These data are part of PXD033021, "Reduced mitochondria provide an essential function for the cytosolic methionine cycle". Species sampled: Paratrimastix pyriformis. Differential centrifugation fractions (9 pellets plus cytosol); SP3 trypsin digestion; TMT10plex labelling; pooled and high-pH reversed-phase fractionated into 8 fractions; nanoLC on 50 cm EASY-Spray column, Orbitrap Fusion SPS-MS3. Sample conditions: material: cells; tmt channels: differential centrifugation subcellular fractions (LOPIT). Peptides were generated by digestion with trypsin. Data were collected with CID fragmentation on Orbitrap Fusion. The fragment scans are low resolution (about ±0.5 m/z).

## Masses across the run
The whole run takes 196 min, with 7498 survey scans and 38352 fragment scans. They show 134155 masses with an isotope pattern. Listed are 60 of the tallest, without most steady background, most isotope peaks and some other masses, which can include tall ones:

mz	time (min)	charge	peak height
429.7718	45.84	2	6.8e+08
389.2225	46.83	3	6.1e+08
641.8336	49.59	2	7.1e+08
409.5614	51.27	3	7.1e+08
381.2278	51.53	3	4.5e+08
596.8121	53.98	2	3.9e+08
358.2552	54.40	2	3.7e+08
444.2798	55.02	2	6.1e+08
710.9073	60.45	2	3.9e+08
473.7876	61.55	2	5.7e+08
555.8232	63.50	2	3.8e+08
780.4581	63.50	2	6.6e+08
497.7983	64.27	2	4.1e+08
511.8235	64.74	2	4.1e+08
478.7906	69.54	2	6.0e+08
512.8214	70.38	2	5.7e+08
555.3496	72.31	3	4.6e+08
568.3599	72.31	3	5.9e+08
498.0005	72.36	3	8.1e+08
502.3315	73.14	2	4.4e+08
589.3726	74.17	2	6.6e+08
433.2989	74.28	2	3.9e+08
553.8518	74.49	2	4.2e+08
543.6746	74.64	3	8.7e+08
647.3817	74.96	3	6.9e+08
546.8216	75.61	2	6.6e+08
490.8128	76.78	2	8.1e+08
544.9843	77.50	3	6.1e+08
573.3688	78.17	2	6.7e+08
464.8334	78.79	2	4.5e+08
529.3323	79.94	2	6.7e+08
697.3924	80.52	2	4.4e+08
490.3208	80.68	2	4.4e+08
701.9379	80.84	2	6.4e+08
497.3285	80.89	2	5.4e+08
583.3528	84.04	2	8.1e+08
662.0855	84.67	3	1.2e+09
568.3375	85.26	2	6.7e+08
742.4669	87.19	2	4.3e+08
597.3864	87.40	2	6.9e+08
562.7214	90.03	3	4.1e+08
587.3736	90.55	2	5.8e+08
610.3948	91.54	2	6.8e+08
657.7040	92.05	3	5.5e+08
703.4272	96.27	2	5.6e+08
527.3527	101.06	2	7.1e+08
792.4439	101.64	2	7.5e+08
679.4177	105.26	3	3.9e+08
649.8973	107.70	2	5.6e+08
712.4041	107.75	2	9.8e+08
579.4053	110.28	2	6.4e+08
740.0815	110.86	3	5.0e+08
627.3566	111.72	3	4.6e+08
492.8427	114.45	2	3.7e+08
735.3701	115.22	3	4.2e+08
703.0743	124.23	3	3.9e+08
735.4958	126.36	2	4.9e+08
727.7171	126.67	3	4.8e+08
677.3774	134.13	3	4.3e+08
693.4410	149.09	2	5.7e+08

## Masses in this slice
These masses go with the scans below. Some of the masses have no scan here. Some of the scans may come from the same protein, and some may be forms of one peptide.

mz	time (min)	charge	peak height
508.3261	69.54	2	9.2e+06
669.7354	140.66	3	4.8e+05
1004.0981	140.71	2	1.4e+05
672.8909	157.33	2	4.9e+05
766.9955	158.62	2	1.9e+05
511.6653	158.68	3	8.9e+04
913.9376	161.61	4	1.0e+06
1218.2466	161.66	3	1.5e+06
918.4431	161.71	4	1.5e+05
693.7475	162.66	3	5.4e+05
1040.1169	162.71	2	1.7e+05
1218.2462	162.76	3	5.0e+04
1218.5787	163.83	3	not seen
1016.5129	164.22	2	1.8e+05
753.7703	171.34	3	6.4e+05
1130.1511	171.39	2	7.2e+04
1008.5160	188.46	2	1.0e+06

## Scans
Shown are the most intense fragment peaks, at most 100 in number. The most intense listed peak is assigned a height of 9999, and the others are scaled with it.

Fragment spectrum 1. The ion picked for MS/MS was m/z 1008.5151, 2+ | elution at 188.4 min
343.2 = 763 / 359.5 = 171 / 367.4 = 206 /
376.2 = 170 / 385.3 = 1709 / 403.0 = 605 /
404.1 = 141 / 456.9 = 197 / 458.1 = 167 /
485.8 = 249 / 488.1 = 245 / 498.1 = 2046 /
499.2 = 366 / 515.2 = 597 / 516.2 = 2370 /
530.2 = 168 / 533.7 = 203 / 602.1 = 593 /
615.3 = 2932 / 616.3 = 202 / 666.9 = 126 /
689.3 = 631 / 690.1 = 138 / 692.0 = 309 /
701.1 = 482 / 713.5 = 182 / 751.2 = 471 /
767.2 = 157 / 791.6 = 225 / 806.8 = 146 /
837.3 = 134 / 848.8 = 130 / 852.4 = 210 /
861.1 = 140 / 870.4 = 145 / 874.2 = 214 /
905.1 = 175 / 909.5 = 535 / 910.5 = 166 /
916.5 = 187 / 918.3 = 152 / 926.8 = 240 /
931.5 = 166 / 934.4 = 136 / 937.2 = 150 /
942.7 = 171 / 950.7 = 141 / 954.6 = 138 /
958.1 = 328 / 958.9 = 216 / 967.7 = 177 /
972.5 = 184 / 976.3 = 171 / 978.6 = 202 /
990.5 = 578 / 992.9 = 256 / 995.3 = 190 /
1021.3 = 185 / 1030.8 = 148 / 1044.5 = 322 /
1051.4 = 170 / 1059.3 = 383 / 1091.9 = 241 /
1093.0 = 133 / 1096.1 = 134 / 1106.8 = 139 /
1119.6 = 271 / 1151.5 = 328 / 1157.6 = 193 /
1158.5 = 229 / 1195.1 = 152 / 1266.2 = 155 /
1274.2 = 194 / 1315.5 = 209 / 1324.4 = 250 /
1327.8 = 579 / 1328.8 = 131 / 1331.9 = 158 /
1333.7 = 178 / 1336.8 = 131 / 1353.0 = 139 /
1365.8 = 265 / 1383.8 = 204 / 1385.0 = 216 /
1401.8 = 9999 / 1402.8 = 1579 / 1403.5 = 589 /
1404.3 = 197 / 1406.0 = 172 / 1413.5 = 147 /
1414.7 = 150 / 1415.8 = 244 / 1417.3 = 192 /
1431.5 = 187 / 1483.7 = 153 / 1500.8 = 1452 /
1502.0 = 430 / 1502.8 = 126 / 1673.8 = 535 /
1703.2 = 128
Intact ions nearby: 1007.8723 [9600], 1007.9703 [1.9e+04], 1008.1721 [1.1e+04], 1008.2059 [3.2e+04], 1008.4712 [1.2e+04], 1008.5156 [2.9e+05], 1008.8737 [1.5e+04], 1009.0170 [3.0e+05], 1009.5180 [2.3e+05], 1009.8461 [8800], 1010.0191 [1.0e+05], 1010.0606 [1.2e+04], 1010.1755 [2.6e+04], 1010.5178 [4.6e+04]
Labelled peaks: y3 343.2, b3-H2O 385.3, b4-H2O or y5-NH3 498.1, y5 515.2, b4 516.2, b5 615.3, b5 isotope 616.3, y7 689.3, y10 1044.5, b11 1327.8, b11 isotope 1328.8, y13-H2O 1383.8, y13 1401.8, y13 isotope 1402.8, y14 1500.8, y14 isotope 1502.0, b15 1673.8
First choice: [+42.0106]-MQTLVPFLQNLSSGDPAR
Confidence: 99%

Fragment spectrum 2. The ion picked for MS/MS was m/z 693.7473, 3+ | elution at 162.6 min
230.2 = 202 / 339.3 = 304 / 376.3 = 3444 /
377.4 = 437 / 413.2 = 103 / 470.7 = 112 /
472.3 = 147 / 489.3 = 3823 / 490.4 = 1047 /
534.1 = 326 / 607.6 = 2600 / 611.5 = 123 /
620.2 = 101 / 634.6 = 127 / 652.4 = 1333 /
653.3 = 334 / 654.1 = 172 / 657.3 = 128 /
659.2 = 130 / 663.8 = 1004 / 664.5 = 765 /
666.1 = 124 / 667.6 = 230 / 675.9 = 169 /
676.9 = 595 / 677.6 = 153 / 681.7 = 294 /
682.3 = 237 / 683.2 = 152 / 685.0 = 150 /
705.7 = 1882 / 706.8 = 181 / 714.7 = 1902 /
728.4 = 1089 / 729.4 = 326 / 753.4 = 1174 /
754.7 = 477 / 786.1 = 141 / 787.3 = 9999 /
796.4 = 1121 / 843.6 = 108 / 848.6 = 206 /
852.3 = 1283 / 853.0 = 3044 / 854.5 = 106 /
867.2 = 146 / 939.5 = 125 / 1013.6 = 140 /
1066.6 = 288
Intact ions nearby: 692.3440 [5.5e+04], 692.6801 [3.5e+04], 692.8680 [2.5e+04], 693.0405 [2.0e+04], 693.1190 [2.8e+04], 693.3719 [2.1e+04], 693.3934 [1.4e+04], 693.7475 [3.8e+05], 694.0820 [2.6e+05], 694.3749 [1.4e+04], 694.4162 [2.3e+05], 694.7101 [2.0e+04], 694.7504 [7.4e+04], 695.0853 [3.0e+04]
Labelled peaks: y1 376.3, y2 489.3, y2 isotope 490.4, b10^2+ 607.6, y3 652.4, y3 isotope 653.3, b11^2+ 663.8, y9^2+ 676.9, b12-H2O^2+ 705.7, b12^2+ 714.7, b6 728.4, b6 isotope 729.4, y4 753.4, b13-H2O^2+ 787.3, b13^2+ 796.4, y5-H2O 848.6, b14^2+ 852.3, b9 1066.6
First choice: [+229.1629]-IGDAAAPIQFLTYLK[+229.1629]
Confidence: 99%

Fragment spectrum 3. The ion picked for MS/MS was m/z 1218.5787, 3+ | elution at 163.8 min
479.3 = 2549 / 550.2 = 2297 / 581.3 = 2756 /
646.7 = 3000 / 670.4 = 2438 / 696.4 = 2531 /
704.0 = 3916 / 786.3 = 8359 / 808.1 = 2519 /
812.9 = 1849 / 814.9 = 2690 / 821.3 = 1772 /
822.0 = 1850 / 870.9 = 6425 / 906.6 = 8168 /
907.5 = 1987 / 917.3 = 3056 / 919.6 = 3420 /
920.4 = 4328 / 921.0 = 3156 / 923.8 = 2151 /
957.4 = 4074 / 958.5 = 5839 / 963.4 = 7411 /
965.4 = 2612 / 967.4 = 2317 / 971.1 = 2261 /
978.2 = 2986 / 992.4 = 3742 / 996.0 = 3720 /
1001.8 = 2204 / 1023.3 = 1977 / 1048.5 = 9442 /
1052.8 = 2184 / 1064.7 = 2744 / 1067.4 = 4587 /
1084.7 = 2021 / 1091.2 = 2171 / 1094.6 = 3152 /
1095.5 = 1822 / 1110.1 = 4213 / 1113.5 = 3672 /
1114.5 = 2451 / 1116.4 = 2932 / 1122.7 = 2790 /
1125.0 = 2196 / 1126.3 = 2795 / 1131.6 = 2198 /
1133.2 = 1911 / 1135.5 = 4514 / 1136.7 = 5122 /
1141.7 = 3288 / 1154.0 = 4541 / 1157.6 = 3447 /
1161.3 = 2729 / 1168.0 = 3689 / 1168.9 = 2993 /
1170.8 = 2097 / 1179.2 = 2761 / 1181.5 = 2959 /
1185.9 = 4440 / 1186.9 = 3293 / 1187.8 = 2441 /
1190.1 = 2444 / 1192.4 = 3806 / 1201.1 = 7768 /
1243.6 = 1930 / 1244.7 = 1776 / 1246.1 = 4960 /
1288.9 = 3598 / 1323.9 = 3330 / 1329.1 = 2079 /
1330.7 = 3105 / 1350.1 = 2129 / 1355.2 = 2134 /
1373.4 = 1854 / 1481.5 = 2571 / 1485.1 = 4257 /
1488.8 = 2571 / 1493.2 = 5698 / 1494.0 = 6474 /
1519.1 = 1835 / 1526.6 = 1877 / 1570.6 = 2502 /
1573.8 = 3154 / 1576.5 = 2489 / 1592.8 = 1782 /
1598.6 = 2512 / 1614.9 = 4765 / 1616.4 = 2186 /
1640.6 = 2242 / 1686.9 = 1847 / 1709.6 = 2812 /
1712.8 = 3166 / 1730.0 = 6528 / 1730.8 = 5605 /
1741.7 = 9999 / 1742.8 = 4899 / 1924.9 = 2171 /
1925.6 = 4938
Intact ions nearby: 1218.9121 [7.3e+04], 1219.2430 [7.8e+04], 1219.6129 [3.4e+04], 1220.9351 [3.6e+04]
Labelled peaks: y14^2+ 808.1, b15^2+ 906.6, b6 919.6, y17^2+ 957.4, b7-H2O 958.5, b16^2+ 963.4, y9-H2O 1113.5, y9-H2O isotope 1114.5, y9 1131.6, y21^2+ 1181.5, b26^2+ 1493.2, b12 1570.6, y14 1614.9, y15 1730.0, y15 isotope 1730.8, b16 1924.9
First choice: [+229.1629]-EFVDAQGANMDYAVAIDPSGELNANYFQ[+0.9840]AFR
Confidence: 35%
Other possibilities: [+229.1629]-EFVDAQGANMDYAVAIDPSGELN[+0.9840]ANYFQAFR, probability 35%; [+229.1629]-EFVDAQGANMDYAVAIDPSGELNAN[+0.9840]YFQAFR, probability 15%; something unlisted, probability 15%

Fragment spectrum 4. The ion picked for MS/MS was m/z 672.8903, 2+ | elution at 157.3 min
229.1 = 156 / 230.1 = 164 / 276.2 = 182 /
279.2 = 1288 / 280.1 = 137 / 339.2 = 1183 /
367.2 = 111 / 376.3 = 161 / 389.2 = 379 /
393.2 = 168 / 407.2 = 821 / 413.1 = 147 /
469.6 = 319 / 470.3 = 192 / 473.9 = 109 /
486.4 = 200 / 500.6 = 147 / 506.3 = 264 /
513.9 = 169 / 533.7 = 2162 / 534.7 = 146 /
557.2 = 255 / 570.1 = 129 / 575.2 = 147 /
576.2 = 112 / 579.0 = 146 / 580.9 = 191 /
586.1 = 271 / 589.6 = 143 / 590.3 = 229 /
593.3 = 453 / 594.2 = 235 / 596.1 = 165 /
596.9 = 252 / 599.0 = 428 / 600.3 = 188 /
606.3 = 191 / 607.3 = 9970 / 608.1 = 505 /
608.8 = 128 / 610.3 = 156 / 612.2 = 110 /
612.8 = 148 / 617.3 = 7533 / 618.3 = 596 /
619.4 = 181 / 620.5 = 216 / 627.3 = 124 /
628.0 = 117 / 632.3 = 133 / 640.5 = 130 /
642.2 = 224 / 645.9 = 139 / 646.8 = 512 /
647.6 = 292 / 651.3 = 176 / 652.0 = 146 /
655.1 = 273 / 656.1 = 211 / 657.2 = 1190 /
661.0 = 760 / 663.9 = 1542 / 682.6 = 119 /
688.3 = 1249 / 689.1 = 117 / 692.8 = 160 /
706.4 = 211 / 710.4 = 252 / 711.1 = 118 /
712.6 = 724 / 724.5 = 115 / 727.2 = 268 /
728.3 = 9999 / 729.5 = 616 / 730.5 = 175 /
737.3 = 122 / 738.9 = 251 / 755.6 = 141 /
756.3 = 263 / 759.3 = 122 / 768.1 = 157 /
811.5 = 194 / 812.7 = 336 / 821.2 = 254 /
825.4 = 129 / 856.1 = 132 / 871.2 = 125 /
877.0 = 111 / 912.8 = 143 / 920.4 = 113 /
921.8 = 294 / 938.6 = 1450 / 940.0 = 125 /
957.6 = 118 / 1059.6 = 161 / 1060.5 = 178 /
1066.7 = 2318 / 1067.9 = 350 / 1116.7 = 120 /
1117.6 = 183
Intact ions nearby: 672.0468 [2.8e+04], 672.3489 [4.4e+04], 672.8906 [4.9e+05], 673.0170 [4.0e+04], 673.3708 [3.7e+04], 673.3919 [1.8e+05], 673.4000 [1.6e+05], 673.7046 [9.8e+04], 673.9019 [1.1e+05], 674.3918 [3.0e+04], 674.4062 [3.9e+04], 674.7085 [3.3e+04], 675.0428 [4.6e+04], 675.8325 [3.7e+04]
Labelled peaks: y2 279.2, y3-H2O 389.2, y3 407.2, b4 586.1, y5 617.3, y5 isotope 618.3, b5 657.2, prec-H2O^2+ 663.9, y6 688.3, b6-H2O 710.4, b6 728.3, b6 isotope 729.5, b8 938.6, b9 1066.7, b9 isotope 1067.9
First choice: [+229.1629]-IGDAAAPIQFL
Confidence: 99%

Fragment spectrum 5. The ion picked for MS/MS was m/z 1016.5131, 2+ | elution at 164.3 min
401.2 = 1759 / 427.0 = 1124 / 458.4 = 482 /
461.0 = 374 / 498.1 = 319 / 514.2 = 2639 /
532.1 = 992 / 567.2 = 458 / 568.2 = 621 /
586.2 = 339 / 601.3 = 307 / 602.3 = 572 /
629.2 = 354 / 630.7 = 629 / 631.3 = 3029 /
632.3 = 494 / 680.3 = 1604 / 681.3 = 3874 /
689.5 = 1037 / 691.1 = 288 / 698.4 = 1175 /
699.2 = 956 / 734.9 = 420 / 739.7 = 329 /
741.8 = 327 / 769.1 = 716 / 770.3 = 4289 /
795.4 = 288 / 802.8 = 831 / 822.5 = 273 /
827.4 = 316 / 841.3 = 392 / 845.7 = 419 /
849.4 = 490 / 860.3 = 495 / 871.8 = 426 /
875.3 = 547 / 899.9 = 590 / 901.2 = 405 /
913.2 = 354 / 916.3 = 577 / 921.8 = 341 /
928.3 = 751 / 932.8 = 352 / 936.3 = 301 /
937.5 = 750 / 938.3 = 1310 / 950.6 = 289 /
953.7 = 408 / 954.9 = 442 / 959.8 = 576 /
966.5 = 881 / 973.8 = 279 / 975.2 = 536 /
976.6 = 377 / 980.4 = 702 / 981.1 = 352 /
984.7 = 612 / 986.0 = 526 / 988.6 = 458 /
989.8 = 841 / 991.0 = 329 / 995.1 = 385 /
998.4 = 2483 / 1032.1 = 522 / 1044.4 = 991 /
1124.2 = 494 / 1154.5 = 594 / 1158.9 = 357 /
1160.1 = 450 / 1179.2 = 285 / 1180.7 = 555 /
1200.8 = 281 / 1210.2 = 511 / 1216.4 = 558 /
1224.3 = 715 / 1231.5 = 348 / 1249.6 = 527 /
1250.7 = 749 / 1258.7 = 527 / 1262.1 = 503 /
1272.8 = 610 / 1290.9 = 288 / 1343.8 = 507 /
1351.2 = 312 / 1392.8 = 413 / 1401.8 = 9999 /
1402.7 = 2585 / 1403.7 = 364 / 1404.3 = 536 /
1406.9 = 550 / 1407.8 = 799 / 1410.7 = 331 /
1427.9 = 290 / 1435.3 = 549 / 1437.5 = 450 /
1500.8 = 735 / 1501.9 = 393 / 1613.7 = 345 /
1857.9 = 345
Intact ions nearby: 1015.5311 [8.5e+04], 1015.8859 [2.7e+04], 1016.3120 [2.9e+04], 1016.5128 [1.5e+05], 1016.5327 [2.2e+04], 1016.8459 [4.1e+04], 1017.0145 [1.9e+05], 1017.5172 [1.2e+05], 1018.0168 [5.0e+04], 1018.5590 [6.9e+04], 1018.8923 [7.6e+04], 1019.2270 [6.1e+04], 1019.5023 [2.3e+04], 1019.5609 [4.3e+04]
Relative to scan 1, the neutral mass is about 16.00 Da heavier. The peaks in common include that scan's y7, y10 and y13. Shifted by that mass: that scan's b4 to 532.1, b5 to 631.3, b11 to 1343.8.
Labelled peaks: b3-H2O 401.2, y4 458.4, b4-H2O 514.2, b4 532.1, y6 602.3, b5 631.3, b5 isotope 632.3, y7 689.5, b7 875.3, b8 988.6, y10 1044.4, b11 1343.8, y13 1401.8, y13 isotope 1402.7, b17 1857.9
First choice: [+42.0106]-M[+15.9949]QTLVPFLQNLSSGDPAR
Confidence: 99%

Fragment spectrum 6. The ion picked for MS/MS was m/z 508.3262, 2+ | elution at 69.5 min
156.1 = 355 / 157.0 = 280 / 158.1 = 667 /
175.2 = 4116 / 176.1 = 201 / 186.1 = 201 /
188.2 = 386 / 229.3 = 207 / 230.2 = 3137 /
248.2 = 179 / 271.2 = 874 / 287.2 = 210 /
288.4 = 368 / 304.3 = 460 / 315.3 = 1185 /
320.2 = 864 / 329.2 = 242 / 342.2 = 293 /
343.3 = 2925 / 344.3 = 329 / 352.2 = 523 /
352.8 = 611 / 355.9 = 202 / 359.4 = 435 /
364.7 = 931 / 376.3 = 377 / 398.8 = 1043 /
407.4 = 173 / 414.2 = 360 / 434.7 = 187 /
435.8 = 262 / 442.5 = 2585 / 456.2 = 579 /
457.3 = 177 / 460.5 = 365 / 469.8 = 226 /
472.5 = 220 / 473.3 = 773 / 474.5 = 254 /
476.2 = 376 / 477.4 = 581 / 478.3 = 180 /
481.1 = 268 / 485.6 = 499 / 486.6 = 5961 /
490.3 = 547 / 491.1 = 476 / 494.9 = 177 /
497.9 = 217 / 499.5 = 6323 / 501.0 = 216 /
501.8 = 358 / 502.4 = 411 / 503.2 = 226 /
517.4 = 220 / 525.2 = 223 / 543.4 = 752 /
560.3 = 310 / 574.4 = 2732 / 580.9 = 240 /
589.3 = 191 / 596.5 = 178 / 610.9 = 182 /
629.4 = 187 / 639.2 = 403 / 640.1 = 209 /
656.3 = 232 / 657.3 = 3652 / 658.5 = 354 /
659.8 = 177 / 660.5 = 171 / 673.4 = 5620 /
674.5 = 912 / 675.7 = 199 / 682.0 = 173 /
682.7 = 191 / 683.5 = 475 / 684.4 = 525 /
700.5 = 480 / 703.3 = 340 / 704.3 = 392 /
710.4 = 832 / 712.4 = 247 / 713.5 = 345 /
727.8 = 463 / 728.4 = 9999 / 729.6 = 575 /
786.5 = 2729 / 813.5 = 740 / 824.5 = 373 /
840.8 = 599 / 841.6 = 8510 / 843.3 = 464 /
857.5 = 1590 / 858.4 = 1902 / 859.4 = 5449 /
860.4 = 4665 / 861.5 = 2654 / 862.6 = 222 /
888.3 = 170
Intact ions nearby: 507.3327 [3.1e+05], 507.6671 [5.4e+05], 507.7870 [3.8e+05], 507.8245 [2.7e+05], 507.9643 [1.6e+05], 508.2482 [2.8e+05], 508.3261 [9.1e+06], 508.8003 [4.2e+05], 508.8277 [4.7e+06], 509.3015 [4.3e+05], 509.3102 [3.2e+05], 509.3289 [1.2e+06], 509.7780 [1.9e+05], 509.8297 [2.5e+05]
Labelled peaks: y1 175.2, y2-NH3 271.2, y2 288.4, a1 315.3, y3-NH3 342.2, b1 343.3, y3 359.4, b2 442.5, y4 473.3, y4 isotope 474.5, prec-H2O^2+ 499.5, b3 543.4, y5 574.4, b4 657.3, b4 isotope 658.5, y6 673.4, y6 isotope 674.5, b5 728.4, b5 isotope 729.6, b6-NH3 824.5, b6 841.6
First choice: [+229.1629]-LVTNAIR
Confidence: 99%

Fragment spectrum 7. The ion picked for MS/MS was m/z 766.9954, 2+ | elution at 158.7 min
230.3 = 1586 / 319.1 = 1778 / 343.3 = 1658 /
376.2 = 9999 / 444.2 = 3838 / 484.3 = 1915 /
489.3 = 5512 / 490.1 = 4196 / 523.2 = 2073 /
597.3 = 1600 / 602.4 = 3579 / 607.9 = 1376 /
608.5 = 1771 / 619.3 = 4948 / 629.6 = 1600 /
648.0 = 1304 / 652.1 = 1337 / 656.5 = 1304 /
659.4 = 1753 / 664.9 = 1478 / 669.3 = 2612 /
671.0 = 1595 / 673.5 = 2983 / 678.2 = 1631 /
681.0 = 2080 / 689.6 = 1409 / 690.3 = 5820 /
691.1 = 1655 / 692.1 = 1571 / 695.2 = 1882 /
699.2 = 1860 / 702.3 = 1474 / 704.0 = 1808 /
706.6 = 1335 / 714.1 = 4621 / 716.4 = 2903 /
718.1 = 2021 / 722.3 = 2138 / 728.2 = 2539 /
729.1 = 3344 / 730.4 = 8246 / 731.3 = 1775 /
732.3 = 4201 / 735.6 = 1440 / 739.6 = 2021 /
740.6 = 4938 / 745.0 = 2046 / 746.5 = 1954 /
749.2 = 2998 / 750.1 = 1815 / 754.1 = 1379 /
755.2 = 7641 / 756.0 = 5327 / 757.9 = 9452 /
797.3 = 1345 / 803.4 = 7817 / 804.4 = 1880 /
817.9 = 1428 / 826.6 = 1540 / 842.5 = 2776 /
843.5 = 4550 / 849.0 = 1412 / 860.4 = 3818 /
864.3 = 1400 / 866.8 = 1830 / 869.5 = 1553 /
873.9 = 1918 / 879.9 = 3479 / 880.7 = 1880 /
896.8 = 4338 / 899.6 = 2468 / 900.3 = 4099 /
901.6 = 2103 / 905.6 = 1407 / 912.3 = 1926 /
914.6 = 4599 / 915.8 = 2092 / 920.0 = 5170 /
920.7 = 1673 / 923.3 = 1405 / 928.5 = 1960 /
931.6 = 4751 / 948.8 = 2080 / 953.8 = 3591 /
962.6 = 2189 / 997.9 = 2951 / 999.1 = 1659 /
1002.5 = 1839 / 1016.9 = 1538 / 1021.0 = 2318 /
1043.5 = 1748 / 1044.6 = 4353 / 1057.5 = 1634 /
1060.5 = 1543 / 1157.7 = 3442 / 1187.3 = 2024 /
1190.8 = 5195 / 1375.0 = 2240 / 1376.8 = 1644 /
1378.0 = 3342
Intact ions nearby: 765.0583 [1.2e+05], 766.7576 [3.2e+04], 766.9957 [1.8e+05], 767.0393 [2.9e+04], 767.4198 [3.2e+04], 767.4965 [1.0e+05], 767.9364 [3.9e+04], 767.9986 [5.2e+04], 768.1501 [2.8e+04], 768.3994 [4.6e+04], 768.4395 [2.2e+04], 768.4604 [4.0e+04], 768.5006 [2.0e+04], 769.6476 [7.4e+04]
Labelled peaks: b1 343.3, y1 376.2, y2 489.3, y3 602.4, b3 619.3, y4 673.5, b4 690.3, b4 isotope 691.1, y5 730.4, y5 isotope 731.3, prec-H2O^2+ 757.9, b5 803.4, b5 isotope 804.4, b6-H2O 842.5, y6 843.5, b6 860.4, y7 914.6, b7 931.6, y8 1043.5, b8 1044.6, b9 1157.7, y9 1190.8
First choice: [+229.1629]-LFEAIGALIK[+229.1629]
Confidence: 99%

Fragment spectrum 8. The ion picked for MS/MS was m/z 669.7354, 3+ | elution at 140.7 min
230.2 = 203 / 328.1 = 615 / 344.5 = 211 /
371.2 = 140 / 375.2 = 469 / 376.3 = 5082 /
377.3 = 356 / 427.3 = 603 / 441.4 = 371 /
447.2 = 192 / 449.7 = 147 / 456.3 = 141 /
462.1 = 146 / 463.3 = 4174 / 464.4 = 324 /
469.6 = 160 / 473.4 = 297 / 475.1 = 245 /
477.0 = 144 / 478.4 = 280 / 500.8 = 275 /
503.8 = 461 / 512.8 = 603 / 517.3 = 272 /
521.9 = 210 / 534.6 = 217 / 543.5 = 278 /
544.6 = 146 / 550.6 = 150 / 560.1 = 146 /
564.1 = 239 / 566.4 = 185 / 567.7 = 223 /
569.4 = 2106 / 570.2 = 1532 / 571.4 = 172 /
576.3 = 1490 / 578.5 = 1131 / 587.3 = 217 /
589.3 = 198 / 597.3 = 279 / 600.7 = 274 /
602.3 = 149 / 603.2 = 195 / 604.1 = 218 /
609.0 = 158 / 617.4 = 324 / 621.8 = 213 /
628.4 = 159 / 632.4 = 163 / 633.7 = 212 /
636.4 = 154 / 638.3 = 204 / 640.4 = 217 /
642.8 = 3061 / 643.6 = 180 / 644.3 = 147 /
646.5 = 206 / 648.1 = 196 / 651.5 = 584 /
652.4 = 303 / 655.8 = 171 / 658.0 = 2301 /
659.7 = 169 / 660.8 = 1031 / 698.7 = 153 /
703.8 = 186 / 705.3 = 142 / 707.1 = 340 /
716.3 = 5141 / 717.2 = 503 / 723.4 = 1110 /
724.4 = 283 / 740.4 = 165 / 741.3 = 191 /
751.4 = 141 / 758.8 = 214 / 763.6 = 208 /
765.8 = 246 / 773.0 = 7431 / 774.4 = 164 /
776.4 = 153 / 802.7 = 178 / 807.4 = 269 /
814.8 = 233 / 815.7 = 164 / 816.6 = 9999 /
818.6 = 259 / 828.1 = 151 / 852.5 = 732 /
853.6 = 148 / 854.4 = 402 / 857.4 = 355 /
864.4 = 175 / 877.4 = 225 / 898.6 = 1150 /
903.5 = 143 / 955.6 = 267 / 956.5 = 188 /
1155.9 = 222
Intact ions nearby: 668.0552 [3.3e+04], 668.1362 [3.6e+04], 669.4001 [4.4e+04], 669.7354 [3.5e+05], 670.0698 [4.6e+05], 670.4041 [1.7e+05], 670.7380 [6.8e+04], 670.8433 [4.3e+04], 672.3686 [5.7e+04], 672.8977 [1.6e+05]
Labelled peaks: y1 376.3, y1 isotope 377.3, y2 463.3, y2 isotope 464.4, b7^2+ 478.4, b8^2+ 521.9, b9-H2O^2+ 569.4, y3 576.3, b9^2+ 578.5, b10^2+ 642.8, b11^2+ 716.3, y4 723.4, b12^2+ 773.0, b13^2+ 816.6, y5 852.5, y5 isotope 853.6, b7 955.6, b7 isotope 956.5
First choice: [+229.1629]-AQAQLLTSIEFISK[+229.1629]
Confidence: 99%

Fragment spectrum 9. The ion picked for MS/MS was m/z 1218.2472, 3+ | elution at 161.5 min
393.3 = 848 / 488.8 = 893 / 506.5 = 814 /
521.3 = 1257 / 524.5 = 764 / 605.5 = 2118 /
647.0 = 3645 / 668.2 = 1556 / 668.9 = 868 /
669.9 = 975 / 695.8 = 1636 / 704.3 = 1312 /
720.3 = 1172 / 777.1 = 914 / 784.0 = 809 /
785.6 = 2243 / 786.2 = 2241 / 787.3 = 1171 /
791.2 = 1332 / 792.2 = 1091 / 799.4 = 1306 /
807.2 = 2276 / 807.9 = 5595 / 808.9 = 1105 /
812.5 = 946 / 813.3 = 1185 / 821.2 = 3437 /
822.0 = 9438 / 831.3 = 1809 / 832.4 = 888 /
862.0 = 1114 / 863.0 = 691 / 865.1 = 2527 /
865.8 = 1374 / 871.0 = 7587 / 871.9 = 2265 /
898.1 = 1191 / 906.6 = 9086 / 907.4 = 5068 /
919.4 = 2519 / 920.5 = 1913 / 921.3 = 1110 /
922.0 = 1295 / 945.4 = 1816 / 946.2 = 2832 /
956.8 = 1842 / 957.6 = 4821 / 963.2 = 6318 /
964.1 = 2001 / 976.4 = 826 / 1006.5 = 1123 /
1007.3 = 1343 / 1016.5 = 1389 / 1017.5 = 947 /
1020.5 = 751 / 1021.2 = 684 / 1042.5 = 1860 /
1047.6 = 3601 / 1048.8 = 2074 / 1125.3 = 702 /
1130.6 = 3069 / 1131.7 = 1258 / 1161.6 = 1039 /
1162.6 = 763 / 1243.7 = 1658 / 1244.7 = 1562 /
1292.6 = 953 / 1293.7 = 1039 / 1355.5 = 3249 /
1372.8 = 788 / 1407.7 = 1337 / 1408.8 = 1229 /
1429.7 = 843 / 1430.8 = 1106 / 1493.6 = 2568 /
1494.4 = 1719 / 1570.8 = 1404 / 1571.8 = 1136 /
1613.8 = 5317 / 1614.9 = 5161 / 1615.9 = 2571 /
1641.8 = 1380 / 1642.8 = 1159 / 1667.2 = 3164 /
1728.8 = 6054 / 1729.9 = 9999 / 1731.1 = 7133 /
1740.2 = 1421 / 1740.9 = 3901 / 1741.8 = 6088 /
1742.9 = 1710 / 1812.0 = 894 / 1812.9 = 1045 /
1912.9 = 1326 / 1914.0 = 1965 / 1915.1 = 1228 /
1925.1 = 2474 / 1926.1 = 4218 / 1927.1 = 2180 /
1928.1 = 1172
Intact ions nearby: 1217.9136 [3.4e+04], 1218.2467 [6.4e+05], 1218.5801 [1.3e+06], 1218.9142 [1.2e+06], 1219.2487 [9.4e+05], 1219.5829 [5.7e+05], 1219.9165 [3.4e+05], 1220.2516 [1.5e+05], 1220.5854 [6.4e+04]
Labelled peaks: y3 393.3, b2 506.5, y4 521.3, b8^2+ 524.5, b3 605.5, b10^2+ 647.0, y15^2+ 865.1, b14^2+ 871.0, b15^2+ 906.6, b6 919.4, y7 945.4, b16^2+ 963.2, b7 976.4, y18^2+ 1006.5, y8 1016.5, y8 isotope 1017.5, b17^2+ 1020.5, b8 1047.6, b8 isotope 1048.8, y9 1130.6, y9 isotope 1131.7, b9 1161.6, b9 isotope 1162.6, y10 1243.7, y10 isotope 1244.7, b10 1292.6, y11 1372.8, b11 1407.7, b11 isotope 1408.8, y12 1429.7, b12 1570.8, b12 isotope 1571.8, y14 1613.8, y14 isotope 1614.9, b13 1641.8, b13 isotope 1642.8, y15 1728.8, b14 1740.9, b15 1812.0, b15 isotope 1812.9, y17 1912.9, b16 1925.1
First choice: [+229.1629]-EFVDAQGANMDYAVAIDPSGELNANYFQAFR
Confidence: 99%

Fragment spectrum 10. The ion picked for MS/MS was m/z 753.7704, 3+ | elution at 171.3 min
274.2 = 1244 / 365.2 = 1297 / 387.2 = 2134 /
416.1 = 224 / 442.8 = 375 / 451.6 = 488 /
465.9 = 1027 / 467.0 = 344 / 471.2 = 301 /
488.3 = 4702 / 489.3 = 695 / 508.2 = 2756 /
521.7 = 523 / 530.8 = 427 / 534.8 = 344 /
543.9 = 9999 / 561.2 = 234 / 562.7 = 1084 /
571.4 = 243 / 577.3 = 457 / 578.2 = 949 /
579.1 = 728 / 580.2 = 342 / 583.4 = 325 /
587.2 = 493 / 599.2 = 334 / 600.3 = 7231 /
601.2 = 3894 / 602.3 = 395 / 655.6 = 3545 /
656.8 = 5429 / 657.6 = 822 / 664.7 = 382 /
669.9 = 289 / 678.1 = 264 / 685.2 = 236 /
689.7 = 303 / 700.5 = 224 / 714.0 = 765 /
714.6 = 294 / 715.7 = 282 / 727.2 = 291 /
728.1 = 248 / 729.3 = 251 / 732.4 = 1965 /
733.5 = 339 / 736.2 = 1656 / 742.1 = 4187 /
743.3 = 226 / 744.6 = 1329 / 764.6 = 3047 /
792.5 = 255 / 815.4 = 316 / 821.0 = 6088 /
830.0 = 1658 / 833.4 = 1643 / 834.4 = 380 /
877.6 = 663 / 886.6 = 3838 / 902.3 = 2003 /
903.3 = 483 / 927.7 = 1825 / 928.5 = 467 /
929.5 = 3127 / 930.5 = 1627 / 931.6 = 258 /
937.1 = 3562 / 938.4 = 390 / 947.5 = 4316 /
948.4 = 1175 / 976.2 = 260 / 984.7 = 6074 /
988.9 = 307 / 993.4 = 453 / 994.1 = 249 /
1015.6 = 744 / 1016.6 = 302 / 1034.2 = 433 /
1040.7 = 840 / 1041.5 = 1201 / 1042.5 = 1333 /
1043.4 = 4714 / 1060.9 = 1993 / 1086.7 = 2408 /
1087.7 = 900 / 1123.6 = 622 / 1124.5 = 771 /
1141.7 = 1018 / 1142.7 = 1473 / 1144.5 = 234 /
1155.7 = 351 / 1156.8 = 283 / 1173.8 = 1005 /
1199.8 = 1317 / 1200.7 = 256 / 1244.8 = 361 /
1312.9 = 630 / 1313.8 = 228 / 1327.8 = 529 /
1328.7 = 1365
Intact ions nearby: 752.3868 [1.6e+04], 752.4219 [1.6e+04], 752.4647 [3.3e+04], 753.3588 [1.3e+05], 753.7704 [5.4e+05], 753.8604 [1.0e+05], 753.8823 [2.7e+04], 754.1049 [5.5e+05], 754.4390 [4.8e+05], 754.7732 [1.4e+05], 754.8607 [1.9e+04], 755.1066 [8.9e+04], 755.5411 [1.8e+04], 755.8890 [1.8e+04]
Labelled peaks: y2 274.2, y3 387.2, y4 488.3, y4 isotope 489.3, b7^2+ 508.2, y9^2+ 530.8, b8^2+ 543.9, a3 571.4, y10-H2O^2+ 578.2, y5-H2O 583.4, b3 599.2, b9^2+ 600.3, b10^2+ 656.8, b4 700.5, y6 732.4, y6 isotope 733.5, b12^2+ 764.6, y7-H2O 815.4, b13-H2O^2+ 821.0, b13^2+ 830.0, y7 833.4, y7 isotope 834.4, b14^2+ 886.6, b6 902.3, b6 isotope 903.3, b15^2+ 937.1, y8 947.5, y8 isotope 948.4, b16-H2O^2+ 984.7, b7 1015.6, b7 isotope 1016.6, b17^2+ 1043.4, b8 1086.7, b8 isotope 1087.7, y10 1173.8, b9 1199.8, b9 isotope 1200.7, y11 1244.8, b10 1312.9, b10 isotope 1313.8
First choice: [+229.1629]-LQQTSDIALINTMLTIVR
Confidence: 99%

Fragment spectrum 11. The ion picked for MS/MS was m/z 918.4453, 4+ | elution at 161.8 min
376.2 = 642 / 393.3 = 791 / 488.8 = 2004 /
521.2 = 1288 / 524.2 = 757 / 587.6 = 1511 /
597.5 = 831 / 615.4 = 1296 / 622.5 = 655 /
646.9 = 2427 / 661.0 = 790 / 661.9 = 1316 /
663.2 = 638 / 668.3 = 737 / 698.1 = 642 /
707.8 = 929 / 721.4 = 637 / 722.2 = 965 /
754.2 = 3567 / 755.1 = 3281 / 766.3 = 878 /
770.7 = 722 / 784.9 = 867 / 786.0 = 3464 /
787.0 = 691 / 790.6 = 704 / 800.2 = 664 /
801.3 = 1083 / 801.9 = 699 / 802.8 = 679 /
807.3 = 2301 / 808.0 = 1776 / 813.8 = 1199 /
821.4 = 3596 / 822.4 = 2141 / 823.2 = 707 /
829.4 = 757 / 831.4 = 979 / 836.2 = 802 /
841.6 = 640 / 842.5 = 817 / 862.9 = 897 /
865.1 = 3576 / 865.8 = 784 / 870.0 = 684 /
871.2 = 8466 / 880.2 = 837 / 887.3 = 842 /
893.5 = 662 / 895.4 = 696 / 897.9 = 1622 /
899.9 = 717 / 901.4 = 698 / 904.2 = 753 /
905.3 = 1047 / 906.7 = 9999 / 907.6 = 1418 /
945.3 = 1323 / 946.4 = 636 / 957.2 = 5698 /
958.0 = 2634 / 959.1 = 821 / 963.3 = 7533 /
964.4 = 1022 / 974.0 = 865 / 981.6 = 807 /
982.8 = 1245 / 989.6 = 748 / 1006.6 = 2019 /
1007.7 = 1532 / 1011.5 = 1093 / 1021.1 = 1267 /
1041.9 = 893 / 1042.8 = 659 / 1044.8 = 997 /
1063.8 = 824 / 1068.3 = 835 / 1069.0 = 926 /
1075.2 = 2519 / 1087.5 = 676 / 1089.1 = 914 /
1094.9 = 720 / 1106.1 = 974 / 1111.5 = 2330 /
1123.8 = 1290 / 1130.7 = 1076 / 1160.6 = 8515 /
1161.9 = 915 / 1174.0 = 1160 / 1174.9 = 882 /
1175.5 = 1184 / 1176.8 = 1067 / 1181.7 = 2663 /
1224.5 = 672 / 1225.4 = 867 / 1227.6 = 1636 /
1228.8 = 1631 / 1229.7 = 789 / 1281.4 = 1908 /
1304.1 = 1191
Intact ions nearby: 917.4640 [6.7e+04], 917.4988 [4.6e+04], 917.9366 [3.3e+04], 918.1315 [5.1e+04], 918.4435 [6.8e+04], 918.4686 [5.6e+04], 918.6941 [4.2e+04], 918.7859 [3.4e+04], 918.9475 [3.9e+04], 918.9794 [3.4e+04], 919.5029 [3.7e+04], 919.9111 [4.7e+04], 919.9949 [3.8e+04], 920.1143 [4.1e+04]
Labelled peaks: y3-NH3 376.2, y3 393.3, y4 521.2, y10^2+ 622.5, y5 668.3, y6 831.4, y15^2+ 865.1, b6-H2O 901.4, y7 945.3, y7 isotope 946.4, y17^2+ 957.2, y18^2+ 1006.6, y19^2+ 1041.9, y20^2+ 1123.8, y9 1130.7
First choice: [+229.1629]-EFVDAQGANM[+15.9949]DYAVAIDPSGELNANYFQAFR via the M+2 peak
Confidence: 80%
Other possibilities: something unlisted, probability 20%

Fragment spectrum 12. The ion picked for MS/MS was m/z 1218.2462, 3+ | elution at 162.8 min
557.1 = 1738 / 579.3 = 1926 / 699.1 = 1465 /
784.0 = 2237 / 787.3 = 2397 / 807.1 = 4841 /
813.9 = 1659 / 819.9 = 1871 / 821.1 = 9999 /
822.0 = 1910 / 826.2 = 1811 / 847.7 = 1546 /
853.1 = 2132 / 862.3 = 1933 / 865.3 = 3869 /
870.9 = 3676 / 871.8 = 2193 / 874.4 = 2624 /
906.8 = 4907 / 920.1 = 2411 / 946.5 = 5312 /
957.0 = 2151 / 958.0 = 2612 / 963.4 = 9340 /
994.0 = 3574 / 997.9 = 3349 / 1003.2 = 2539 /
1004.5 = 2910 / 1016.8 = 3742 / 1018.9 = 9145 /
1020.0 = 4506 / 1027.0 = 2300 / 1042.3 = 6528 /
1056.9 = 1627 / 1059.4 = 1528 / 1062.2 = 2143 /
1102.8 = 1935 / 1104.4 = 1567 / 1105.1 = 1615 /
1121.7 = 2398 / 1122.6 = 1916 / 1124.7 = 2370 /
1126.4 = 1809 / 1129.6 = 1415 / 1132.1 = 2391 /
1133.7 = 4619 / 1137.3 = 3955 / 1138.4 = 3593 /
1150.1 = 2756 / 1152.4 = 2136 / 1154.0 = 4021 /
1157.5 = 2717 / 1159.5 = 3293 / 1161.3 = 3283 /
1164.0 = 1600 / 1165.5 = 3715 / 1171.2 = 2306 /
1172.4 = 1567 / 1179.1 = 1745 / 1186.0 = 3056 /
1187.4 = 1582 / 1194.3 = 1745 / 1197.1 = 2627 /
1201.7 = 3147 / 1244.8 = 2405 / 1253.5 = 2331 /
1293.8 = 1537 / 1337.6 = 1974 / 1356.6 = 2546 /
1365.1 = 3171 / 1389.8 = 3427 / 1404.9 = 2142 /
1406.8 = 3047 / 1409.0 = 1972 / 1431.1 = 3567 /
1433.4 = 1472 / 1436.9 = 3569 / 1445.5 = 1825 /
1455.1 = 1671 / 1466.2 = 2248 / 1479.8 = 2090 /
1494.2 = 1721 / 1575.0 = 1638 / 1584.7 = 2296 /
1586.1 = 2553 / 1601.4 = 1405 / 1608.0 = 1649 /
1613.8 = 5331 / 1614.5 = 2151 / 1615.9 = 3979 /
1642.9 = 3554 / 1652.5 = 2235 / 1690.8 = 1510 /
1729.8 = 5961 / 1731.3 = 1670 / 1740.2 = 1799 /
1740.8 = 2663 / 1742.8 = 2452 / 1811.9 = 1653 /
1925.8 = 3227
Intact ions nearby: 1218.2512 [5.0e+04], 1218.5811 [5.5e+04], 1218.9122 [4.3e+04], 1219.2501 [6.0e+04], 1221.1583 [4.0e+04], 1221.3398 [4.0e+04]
Same precursor as scan 9. Recurring here: scan 9's b14, b15, b15^2+, b16^2+, y8, y14 and y15^2+.
Labelled peaks: y15^2+ 865.3, b15^2+ 906.8, y17^2+ 957.0, b16^2+ 963.4, y8 1016.8, y19^2+ 1042.3, b20-H2O^2+ 1132.1, y14 1613.8, b30^2+ 1740.2, b14 1740.8, b15 1811.9
First choice: [+229.1629]-EFVDAQGANMDYAVAIDPSGELNANYFQAFR
Confidence: 60%
Other possibilities: something unlisted, probability 40%

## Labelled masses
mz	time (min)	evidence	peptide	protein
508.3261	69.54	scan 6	[+229.1629]-LVTNAIR	Importin alpha re-exporter (A0ABQ8UGG4)
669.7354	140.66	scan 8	[+229.1629]-AQAQLLTSIEFISK[+229.1629]	Importin alpha re-exporter (A0ABQ8UGG4)
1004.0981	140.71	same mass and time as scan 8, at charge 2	[+229.1629]-AQAQLLTSIEFISK[+229.1629]	Importin alpha re-exporter (A0ABQ8UGG4)
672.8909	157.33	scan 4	[+229.1629]-IGDAAAPIQFL	Thiol-disulfide oxidoreductase ResA (A0ABQ8UI44)
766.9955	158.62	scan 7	[+229.1629]-LFEAIGALIK[+229.1629]	Importin alpha re-exporter (A0ABQ8UGG4)
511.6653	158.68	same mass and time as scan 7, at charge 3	[+229.1629]-LFEAIGALIK[+229.1629]	Importin alpha re-exporter (A0ABQ8UGG4)
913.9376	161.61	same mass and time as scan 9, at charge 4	[+229.1629]-EFVDAQGANMDYAVAIDPSGELNANYFQAFR	Thiol-disulfide oxidoreductase ResA (A0ABQ8UI44)
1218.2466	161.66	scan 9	[+229.1629]-EFVDAQGANMDYAVAIDPSGELNANYFQAFR	Thiol-disulfide oxidoreductase ResA (A0ABQ8UI44)
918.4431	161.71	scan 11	[+229.1629]-EFVDAQGANM[+15.9949]DYAVAIDPSGELNANYFQAFR via the M+2 peak (uncertain)	Thiol-disulfide oxidoreductase ResA (A0ABQ8UI44), if the peptide is right
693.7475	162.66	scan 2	[+229.1629]-IGDAAAPIQFLTYLK[+229.1629]	Thiol-disulfide oxidoreductase ResA (A0ABQ8UI44)
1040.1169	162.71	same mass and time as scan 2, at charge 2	[+229.1629]-IGDAAAPIQFLTYLK[+229.1629]	Thiol-disulfide oxidoreductase ResA (A0ABQ8UI44)
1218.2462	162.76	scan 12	[+229.1629]-EFVDAQGANMDYAVAIDPSGELNANYFQAFR (uncertain)	Thiol-disulfide oxidoreductase ResA (A0ABQ8UI44), if the peptide is right
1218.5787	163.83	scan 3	[+229.1629]-EFVDAQGANMDYAVAIDPSGELNANYFQ[+0.9840]AFR (site uncertain)	Thiol-disulfide oxidoreductase ResA (A0ABQ8UI44)
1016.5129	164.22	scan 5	[+42.0106]-M[+15.9949]QTLVPFLQNLSSGDPAR	Importin alpha re-exporter (A0ABQ8UGG4)
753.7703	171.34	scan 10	[+229.1629]-LQQTSDIALINTMLTIVR	Importin alpha re-exporter (A0ABQ8UGG4)
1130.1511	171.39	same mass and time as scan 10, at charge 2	[+229.1629]-LQQTSDIALINTMLTIVR	Importin alpha re-exporter (A0ABQ8UGG4)
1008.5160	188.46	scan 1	[+42.0106]-MQTLVPFLQNLSSGDPAR	Importin alpha re-exporter (A0ABQ8UGG4)

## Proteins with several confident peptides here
- Scans 1, 5, 6, 7, 8 and 10: 5 peptides of Importin alpha re-exporter (PAPYR_7911, A0ABQ8UGG4). These scans cover residues 1-18, 102-115, 132-149, 317-323 and 624-633 of its 1063 residues.
- Scans 2, 3, 4 and 9: 3 peptides of Thiol-disulfide oxidoreductase ResA (PAPYR_5178, A0ABQ8UI44). These scans cover residues 8-22 and 78-108 of its 147 residues. Scans 11 and 12 may belong here too.